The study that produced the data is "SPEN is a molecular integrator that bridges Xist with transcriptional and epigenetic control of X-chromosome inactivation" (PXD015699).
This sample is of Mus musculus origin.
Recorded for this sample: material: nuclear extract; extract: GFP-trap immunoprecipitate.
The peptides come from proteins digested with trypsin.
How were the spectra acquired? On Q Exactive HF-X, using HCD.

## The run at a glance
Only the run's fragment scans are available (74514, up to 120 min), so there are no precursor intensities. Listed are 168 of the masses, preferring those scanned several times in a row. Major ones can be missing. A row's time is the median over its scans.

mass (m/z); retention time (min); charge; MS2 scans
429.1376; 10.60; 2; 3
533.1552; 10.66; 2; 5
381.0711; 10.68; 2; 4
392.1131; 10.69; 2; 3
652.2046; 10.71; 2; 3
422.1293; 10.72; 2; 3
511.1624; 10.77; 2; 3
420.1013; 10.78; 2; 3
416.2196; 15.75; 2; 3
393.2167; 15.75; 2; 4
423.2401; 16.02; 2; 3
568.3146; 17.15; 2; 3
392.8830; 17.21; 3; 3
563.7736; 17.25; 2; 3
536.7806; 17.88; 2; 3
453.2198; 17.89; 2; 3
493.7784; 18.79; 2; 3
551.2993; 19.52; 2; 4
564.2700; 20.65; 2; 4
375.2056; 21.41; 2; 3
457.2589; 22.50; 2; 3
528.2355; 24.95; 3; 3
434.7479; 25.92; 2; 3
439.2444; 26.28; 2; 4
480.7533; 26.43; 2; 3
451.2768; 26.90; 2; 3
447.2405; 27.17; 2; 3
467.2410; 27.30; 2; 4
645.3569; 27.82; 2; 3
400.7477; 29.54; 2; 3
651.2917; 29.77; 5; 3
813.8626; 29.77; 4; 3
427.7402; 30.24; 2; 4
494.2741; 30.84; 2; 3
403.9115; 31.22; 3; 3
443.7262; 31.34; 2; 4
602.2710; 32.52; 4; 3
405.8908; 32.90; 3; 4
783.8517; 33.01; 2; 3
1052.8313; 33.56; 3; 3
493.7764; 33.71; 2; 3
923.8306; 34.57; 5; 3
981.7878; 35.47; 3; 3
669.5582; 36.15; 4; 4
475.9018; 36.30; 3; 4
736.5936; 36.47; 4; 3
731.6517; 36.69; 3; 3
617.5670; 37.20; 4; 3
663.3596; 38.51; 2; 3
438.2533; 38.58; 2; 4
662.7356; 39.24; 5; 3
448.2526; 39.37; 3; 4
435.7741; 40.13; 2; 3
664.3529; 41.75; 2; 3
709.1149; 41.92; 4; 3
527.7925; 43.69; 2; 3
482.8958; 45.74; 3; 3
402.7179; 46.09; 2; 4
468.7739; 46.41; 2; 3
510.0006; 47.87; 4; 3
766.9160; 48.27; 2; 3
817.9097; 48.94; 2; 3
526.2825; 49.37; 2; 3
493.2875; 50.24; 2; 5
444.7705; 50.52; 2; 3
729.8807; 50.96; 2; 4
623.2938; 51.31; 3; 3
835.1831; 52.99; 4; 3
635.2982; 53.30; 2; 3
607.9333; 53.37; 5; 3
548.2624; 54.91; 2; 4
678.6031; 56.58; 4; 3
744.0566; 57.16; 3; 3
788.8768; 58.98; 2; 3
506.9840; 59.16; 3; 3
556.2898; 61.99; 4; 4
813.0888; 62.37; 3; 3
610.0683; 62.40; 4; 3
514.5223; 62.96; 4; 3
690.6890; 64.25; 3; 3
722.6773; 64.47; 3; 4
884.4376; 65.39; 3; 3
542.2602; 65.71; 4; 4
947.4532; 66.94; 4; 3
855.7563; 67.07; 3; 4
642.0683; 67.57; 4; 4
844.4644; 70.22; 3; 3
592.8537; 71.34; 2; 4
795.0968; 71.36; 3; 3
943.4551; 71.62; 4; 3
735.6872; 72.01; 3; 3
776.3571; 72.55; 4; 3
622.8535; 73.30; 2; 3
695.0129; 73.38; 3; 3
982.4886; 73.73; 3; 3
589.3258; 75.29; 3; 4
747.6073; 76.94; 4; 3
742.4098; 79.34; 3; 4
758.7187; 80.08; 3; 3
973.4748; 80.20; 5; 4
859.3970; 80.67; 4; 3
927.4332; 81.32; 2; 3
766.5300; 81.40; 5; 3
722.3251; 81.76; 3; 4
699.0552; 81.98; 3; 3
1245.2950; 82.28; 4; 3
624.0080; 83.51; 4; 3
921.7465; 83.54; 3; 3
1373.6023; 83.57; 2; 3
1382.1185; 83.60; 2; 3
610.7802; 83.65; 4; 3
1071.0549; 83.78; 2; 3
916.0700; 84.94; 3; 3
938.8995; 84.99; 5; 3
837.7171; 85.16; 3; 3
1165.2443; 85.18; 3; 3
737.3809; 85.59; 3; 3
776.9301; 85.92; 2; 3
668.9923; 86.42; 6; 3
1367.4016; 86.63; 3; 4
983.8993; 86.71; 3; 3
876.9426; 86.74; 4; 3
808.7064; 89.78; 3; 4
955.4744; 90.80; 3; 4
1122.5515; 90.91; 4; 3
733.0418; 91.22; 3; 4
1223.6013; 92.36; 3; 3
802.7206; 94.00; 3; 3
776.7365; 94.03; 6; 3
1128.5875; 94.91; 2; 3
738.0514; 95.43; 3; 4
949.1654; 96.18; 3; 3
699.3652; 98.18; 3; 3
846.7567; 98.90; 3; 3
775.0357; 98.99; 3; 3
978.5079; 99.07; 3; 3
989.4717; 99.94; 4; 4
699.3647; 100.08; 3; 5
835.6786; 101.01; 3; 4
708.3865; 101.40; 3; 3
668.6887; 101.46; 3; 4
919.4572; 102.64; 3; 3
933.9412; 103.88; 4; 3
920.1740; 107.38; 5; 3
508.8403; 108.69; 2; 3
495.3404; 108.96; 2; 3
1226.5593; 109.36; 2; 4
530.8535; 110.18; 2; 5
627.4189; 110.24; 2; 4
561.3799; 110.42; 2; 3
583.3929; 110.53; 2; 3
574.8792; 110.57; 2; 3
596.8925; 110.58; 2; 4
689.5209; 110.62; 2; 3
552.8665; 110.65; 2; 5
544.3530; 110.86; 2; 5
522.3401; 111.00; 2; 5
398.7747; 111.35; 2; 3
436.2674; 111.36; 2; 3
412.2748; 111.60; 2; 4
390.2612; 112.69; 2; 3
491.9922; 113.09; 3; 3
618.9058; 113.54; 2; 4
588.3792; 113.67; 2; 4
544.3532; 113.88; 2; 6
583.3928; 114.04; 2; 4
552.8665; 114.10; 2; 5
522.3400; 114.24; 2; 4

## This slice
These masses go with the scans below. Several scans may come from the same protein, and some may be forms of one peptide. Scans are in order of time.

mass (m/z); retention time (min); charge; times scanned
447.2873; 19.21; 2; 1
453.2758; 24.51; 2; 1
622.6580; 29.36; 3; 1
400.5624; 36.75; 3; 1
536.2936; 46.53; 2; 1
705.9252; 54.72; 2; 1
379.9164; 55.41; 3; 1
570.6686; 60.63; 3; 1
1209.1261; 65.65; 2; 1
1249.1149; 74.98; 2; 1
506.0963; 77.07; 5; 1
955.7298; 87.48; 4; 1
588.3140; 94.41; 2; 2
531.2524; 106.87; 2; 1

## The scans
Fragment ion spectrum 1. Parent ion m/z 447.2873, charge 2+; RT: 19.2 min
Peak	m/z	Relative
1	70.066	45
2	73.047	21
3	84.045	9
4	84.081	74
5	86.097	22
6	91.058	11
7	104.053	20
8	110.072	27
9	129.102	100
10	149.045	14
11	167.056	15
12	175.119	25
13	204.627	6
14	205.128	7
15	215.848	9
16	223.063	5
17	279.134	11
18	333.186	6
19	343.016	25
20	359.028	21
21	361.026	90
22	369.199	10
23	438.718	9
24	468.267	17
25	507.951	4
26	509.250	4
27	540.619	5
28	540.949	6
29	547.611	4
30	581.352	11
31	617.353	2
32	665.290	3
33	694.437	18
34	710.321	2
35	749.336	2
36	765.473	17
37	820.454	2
Best candidate: KALIVGHR (confidence 0.99)
Source protein: Large ribosomal subunit protein uL14m (Mrpl14, Q9D1I6)
Fragment ions:
84.081,immonium K-NH3
86.097,immonium L/I
110.072,immonium H
175.119,y1
369.199,y3
468.267,y4
581.352,y5
694.437,y6
765.473,y7

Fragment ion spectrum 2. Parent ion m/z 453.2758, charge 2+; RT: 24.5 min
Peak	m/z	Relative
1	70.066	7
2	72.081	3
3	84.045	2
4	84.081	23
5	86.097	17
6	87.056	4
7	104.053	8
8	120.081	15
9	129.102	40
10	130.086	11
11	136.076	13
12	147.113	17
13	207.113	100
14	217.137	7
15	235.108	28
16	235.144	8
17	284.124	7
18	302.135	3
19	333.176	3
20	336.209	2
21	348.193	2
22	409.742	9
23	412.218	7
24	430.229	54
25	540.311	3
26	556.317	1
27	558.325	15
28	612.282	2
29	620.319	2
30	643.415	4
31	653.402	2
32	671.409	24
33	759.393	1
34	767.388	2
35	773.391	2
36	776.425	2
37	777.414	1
Best candidate: unidentified

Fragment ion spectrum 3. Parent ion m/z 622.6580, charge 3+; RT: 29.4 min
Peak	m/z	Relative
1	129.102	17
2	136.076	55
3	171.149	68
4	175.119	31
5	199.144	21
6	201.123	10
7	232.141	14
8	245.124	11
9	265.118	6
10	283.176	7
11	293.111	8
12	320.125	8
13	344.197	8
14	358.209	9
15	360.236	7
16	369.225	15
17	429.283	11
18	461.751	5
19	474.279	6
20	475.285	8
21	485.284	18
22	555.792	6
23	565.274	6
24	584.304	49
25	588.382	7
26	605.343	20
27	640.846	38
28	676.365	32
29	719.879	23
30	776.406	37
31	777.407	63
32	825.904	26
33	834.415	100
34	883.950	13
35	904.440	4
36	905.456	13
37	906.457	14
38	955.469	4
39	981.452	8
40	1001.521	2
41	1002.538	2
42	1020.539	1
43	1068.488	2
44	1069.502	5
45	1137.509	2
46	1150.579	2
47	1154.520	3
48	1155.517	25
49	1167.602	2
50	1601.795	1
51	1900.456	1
Best candidate: VVDNSALGSTPYHRPPR (confidence 0.99)
Source protein: Large ribosomal subunit protein uL14m (Mrpl14, Q9D1I6)
Fragment ions:
136.076,immonium Y
171.149,a2
175.119,y1
199.144,b2
369.225,y3
461.751,y7^2+
555.792,y9^2+
584.304,y10^2+
640.846,y11^2+
676.365,y12^2+
719.879,y13^2+
825.904,y15-NH3^2+
834.415,y15^2+
883.950,y16^2+
1150.579,y10-NH3
1167.602,y10

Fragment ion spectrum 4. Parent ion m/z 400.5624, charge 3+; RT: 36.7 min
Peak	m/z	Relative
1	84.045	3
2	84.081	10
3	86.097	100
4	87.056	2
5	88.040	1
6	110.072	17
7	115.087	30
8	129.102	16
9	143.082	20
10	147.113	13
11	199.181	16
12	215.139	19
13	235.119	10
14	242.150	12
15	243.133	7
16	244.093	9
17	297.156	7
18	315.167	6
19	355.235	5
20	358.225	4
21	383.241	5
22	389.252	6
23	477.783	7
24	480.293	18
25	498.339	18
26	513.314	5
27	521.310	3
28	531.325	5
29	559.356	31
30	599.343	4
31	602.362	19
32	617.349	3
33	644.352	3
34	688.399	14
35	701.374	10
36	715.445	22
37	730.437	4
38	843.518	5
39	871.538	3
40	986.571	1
Best candidate: AAADGVLAEVRK (confidence 0.99)
Source protein: Programmed cell death protein 7 (Pdcd7, Q9WTY1)
Fragment ions:
84.045,immonium E-H2O
84.081,immonium K-NH3
86.097,immonium L/I
88.040,immonium D
115.087,a2
129.102,y1-H2O
143.082,b2
147.113,y1
244.093,int(ADG)
358.225,y6^2+
513.314,y4-H2O
531.325,y4
602.362,y5
715.445,y6
871.538,y8
986.571,y9
Looks chimeric with: ILQLLHPHVK, 3+, precursor 399.92. Ions: b3 355.235, y3 383.241, y4 480.293, y5 617.349, y6 730.437, y7 843.518

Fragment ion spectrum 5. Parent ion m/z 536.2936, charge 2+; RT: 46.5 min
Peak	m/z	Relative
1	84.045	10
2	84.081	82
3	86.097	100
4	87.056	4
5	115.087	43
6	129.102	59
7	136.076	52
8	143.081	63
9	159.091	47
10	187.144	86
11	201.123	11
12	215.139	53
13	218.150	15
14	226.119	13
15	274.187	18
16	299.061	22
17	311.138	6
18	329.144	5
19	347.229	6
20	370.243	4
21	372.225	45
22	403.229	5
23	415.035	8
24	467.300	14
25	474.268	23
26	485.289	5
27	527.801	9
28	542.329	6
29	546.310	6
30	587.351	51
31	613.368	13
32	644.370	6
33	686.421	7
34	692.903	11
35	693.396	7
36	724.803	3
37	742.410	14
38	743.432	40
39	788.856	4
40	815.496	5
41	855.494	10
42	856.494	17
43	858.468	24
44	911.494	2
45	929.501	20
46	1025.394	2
Relative to scan 4, the neutral mass is about 128.09 Da lighter. The peaks in common include scan 4's b2. Moved by the same mass: that scan's y4 to 403.229 (y3 here), y5 to 474.268 (y4 here), y6 to 587.351 (y5 here), y9 to 858.468 (y8 here).
Best candidate: AAADGVLAEVR (confidence 0.99)
Source protein: Programmed cell death protein 7 (Pdcd7, Q9WTY1)
Fragment ions:
84.045,immonium E-H2O
86.097,immonium L/I
115.087,a2
143.081,b2
274.187,y2
311.138,b4-H2O
329.144,b4
372.225,y7^2+
403.229,y3
474.268,y4
587.351,y5
686.421,y6
858.468,y8
911.494,y9-H2O
929.501,y9

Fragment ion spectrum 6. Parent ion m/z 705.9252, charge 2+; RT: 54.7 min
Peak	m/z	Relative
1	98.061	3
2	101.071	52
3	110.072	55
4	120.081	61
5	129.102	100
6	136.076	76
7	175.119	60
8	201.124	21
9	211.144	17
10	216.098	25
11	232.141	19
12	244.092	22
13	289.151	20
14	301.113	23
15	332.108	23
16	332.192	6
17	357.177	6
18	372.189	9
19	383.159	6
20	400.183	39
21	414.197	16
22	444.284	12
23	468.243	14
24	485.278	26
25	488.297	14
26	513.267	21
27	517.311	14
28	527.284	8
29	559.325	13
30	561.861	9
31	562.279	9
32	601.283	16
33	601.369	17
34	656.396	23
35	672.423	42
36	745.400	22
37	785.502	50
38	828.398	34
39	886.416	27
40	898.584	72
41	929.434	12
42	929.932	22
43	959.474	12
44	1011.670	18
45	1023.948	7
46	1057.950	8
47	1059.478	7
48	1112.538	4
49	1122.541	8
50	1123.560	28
Best candidate: VGDQILLAIRGQK (confidence 0.99)
Source protein: Large ribosomal subunit protein uL14m (Mrpl14, Q9D1I6)
Fragment ions:
101.071,immonium Q
129.102,a2
301.113,int(GDQ)
332.192,y3
357.177,int(DQI)
372.189,a4
383.159,b4-NH3
400.183,b4
414.197,int(GDQI)
488.297,y4
513.267,b5
561.861,y10-NH3^2+
601.369,y5
656.396,y12^2+
672.423,y6
785.502,y7
898.584,y8
1011.670,y9

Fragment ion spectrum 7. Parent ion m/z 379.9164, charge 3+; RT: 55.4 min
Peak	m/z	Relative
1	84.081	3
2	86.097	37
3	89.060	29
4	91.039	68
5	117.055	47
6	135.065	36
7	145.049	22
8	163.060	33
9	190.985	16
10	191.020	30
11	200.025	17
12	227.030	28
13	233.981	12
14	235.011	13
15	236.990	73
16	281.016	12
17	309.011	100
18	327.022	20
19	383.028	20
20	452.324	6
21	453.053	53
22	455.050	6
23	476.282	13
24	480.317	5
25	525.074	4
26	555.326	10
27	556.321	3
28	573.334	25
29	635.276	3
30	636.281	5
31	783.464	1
Best candidate: IKIPIPTSLR (confidence 0.90)
Source protein: Large ribosomal subunit protein uL14m (Mrpl14, Q9D1I6)
Fragment ions:
84.081,immonium K-NH3
86.097,immonium L/I
452.324,b4
476.282,y4
555.326,y5-H2O
573.334,y5
783.464,y7

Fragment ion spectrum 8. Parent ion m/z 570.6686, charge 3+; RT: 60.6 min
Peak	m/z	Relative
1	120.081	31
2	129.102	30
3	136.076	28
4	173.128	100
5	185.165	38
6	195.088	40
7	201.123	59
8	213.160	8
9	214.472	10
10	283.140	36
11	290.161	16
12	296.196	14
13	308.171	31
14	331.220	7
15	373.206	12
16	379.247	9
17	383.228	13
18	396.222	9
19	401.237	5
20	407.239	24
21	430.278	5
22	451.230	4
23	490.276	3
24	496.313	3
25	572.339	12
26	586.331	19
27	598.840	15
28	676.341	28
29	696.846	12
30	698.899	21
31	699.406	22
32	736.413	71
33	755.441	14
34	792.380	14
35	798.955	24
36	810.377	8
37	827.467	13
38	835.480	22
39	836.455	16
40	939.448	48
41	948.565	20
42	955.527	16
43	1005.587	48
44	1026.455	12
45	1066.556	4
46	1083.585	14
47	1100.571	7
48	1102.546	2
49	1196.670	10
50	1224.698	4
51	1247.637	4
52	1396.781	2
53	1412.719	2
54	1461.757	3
Best candidate: ISLSILQQQLGRPEK (confidence 0.99)
Source protein: General transcription factor IIIC, polypeptide 3 (Gtf3c3, Q3TMP1)
Fragment ions:
129.102,y1-H2O
173.128,a2
201.123,b2
296.196,b3-H2O
373.206,y3
383.228,b4-H2O
401.237,b4
496.313,b5-H2O
586.331,y5
598.840,y10^2+
698.899,y12^2+
699.406,y6
755.441,y13^2+
798.955,y14^2+
827.467,y7
955.527,y8
1066.556,y9-NH3
1083.585,y9
1196.670,y10
1396.781,y12

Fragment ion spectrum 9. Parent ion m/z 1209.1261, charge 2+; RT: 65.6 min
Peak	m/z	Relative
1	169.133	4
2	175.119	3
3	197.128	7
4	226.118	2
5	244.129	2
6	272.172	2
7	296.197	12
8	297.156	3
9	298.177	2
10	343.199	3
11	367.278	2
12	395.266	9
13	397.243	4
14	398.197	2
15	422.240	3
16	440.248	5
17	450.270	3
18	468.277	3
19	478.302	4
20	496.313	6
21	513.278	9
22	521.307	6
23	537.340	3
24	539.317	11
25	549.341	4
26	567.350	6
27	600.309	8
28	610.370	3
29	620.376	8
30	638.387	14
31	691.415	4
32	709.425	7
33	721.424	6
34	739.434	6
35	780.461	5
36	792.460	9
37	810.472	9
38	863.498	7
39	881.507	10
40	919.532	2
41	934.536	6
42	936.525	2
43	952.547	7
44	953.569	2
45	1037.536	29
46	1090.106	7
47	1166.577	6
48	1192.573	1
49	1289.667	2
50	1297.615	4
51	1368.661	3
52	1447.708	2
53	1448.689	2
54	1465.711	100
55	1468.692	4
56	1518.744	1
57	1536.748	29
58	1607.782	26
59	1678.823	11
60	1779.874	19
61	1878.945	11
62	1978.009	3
Best candidate: AATPVVVTAAAPAMEPGPSVSPGPSR (confidence 0.99)
Source protein: Tripartite motif-containing 35 (Trim35, A0A0R4J031)
Fragment ions:
169.133,int(PV-CO)
175.119,y1
197.128,int(PV)
226.118,b3-H2O
244.129,b3
296.197,int(PVV)
298.177,int(TPV)
343.199,int(VTAA)
395.266,int(PVVV)
397.243,int(TPVV)
422.240,b5-H2O
440.248,b5
496.313,int(PVVVT)
513.278,y5
521.307,b6-H2O
539.317,b6
567.350,int(PVVVTA)
600.309,y6
620.376,b7-H2O
638.387,b7
721.424,b8-H2O
739.434,b8
792.460,b9-H2O
810.472,b9
863.498,b10-H2O
881.507,b10
934.536,b11-H2O
952.547,b11
1037.536,y11
1166.577,y12
1297.615,y13
1368.661,y14
1447.708,y15-H2O
1448.689,y15-NH3
1465.711,y15
1518.744,y16-H2O
1536.748,y16
1607.782,y17
1678.823,y18
1779.874,y19
1878.945,y20
1978.009,y21

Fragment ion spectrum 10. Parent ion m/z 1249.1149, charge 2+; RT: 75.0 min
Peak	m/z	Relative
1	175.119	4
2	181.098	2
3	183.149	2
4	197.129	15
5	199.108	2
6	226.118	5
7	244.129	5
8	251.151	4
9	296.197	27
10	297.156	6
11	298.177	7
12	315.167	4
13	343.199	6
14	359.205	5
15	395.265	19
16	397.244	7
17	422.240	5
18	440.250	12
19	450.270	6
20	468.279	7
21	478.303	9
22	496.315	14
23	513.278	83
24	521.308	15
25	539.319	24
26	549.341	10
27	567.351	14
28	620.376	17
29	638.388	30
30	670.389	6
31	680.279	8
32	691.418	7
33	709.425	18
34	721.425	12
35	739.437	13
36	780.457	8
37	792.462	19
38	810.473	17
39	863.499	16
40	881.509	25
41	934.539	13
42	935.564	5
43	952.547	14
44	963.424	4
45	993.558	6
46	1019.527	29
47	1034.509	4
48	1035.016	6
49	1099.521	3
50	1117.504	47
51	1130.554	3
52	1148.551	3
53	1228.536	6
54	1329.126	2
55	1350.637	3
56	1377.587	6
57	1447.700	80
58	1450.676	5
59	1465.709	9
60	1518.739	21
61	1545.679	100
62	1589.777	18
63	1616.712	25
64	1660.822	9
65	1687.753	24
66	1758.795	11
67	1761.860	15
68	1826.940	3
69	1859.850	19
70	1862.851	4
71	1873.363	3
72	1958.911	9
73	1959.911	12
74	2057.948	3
Against scan 9, this peptide measures about 79.98 Da heavier. Shared peaks include that scan's b6, b7, b8, b9, b10, b11, y1 and y5. Moved by the same mass: scan 9's y6 to 680.279, y11 to 1117.504, y13 to 1377.587, y15 to 1545.679, y16 to 1616.712.
Best candidate: AATPVVVTAAAPAMEPGPSVS(+79.97)PGPSR (confidence 0.98)
Source protein: Tripartite motif-containing 35 (Trim35, A0A0R4J031)
Fragment ions:
175.119,y1
181.098,int(TP-H2O)
197.129,int(PV)
199.108,int(TP)
226.118,b3-H2O
244.129,b3
296.197,int(PVV)
298.177,int(TPV)
315.167,int(TAAA)
343.199,int(VTAA)
359.205,y3
395.265,int(PVVV)
397.244,int(TPVV)
422.240,b5-H2O
440.250,b5
496.315,int(PVVVT)
513.278,y5
521.308,b6-H2O
539.319,b6
567.351,int(PVVVTA)
620.376,b7-H2O
638.388,b7
680.279,y6
721.425,b8-H2O
739.437,b8
792.462,b9-H2O
810.473,b9
863.499,b10-H2O
881.509,b10
934.539,b11-H2O
952.547,b11
963.424,y9
1019.527,y11-H3PO4
1117.504,y11
1228.536,y12-H2O
1350.637,y14-H3PO4
1377.587,y13
1447.700,y15-H3PO4
1518.739,y16-H3PO4
1545.679,y15
1589.777,y17-H3PO4
1616.712,y16
1660.822,y18-H3PO4
1687.753,y17
1758.795,y18
1761.860,y19-H3PO4
1859.850,y19
1958.911,y20
1959.911,y20 isotope

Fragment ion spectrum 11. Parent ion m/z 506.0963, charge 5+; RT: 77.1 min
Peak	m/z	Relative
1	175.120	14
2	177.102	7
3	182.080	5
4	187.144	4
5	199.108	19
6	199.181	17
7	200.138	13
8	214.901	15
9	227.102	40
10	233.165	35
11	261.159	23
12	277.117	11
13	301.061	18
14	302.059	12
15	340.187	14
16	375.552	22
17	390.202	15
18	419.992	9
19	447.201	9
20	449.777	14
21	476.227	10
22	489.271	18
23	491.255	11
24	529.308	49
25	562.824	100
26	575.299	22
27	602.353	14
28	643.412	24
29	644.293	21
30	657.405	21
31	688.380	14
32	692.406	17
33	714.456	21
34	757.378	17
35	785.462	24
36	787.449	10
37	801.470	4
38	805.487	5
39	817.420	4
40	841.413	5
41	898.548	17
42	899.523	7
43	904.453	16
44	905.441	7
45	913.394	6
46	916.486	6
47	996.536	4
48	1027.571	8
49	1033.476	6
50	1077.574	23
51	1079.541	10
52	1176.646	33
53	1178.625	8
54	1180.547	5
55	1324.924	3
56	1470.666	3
Best candidate: FLEVIKPFCVILPEIQKPERK (confidence 0.99)
Source protein: Protein transport protein Sec61 subunit alpha isoform 1 (Sec61a1, P61620)
Fragment ions:
199.108,int(PE-CO)
227.102,int(PE)
233.165,a2
261.159,b2
340.187,int(LPE)
375.552,y9^3+
390.202,b3
449.777,y7^2+
489.271,b4
529.308,y4
562.824,y9^2+
602.353,b5
657.405,y5
785.462,y6
898.548,y7
1077.574,b9
1176.646,b10

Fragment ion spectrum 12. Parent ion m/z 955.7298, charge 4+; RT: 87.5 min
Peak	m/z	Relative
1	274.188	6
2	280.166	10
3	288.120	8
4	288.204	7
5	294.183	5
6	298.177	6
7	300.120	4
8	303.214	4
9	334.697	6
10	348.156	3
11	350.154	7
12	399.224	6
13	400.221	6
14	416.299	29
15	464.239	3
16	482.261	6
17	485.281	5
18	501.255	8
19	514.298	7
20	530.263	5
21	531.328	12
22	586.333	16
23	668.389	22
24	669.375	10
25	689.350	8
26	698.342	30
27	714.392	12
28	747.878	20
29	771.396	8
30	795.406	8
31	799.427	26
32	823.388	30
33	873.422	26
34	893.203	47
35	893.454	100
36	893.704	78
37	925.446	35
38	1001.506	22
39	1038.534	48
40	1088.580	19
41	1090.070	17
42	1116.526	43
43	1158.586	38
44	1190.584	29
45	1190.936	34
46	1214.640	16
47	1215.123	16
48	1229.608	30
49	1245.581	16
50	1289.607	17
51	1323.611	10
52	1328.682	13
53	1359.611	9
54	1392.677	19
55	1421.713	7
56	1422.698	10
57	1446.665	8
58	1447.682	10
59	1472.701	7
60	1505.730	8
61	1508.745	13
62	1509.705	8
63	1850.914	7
Best candidate: SYPSLTTKVEESGEHVILGTGELYLDCVMHDLRK (confidence 0.90)
Source protein: 116 kDa U5 small nuclear ribonucleoprotein component (Eftud2, O08810)
Fragment ions:
280.166,int(PSL-H2O)
288.120,int(TGE)
298.177,int(PSL)
303.214,y2
334.697,y5^2+
348.156,b3
399.224,int(PSLT)
400.221,y6^2+
416.299,y3
501.255,y8^2+
514.298,y4-NH3
530.263,b5-H2O
531.328,y4
668.389,y5
771.396,y20^3+
799.427,y6
823.388,b15^2+
893.203,y32^4+
893.454,y32^4+ isotope
893.704,y32^4+ 2nd isotope
925.446,y16^2+
1001.506,y8
1038.534,y18^2+
1088.580,b10-H2O
1116.526,y9
1190.584,y32^3+
1214.640,b23^2+
1229.608,y10
1392.677,y11

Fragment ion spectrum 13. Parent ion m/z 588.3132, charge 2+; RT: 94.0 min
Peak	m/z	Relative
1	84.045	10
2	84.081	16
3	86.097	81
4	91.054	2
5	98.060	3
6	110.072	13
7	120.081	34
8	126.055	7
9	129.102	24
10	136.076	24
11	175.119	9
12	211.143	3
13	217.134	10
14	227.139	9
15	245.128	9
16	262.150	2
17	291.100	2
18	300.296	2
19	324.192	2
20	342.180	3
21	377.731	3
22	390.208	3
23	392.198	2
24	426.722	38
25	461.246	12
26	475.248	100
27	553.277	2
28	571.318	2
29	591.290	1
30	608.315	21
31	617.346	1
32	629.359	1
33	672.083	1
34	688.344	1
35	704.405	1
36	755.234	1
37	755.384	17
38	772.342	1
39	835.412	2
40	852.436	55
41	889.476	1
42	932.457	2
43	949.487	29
Best candidate: (+42.01)-ALPPFFAQSR (confidence 0.99)
Source protein: Programmed cell death protein 7 (Pdcd7, Q9WTY1)
Fragment ions:
84.045,immonium Q-NH3
86.097,immonium L/I
120.081,immonium F
175.119,y1
211.143,int(LP)
217.134,int(PF-CO)
227.139,b2
245.128,int(PF)
262.150,y2
324.192,b3
342.180,int(PPF)
390.208,y3
392.198,int(PFF)
426.722,y7^2+
461.246,y4
475.248,y8^2+
591.290,y5-NH3
608.315,y5
688.344,int(PPFFAQ)
755.384,y6
835.412,y7-NH3
852.436,y7
932.457,y8-NH3
949.487,y8

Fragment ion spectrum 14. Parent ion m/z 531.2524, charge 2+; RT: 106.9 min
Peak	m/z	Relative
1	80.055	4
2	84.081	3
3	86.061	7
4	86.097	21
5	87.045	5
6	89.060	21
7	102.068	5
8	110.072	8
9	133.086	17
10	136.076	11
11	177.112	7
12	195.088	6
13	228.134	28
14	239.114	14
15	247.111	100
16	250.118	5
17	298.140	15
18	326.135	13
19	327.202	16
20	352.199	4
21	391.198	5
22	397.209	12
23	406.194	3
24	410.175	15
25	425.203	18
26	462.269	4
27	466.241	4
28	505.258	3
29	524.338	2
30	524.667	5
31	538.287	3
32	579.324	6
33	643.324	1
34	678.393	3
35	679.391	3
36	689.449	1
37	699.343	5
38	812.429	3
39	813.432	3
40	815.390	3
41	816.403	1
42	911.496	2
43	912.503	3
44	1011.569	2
Best candidate: (-17.03)-QDVVLNYPM (confidence 0.99)
Source protein: 116 kDa U5 small nuclear ribonucleoprotein component (Eftud2, O08810)
Fragment ions:
86.097,immonium L/I
136.076,immonium Y
228.134,int(LN)
247.111,y2
298.140,a3
326.135,b3
327.202,int(VLN)
391.198,int(LNY)
397.209,a4
410.175,y3
425.203,b4
538.287,b5
815.390,b7

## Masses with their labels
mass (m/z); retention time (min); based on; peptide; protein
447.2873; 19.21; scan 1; KALIVGHR; Mrpl14
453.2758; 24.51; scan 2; unassigned; -
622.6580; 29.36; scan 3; VVDNSALGSTPYHRPPR; Mrpl14
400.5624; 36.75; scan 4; AAADGVLAEVRK; Pdcd7
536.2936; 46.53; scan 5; AAADGVLAEVR; Pdcd7
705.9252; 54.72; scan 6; VGDQILLAIRGQK; Mrpl14
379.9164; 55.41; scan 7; IKIPIPTSLR; Mrpl14
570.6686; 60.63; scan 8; ISLSILQQQLGRPEK; Gtf3c3
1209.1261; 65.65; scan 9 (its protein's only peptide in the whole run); AATPVVVTAAAPAMEPGPSVSPGPSR; Trim35 (rests on one peptide)
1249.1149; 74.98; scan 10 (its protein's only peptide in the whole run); AATPVVVTAAAPAMEPGPSVS(+79.97)PGPSR; Trim35 (rests on one peptide)
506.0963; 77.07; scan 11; FLEVIKPFCVILPEIQKPERK; Sec61a1
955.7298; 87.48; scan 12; SYPSLTTKVEESGEHVILGTGELYLDCVMHDLRK; Eftud2
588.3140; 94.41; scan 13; (+42.01)-ALPPFFAQSR; Pdcd7
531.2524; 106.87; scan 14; (-17.03)-QDVVLNYPM; Eftud2

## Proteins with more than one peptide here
- Scans 1, 3, 6 and 7: 4 peptides of Large ribosomal subunit protein uL14m (Mrpl14, Q9D1I6). These scans cover residues 40-56, 69-81, 83-90 and 119-128 of its 145 residues.
- Scans 4, 5 and 13: 3 peptides of Programmed cell death protein 7 (Pdcd7, Q9WTY1). These scans cover residues 2-11 and 293-304 of its 482 residues.
- Scans 12 and 14: 2 peptides of 116 kDa U5 small nuclear ribonucleoprotein component (Eftud2, O08810). These scans cover residues 612-645 and 963-971 of its 971 residues.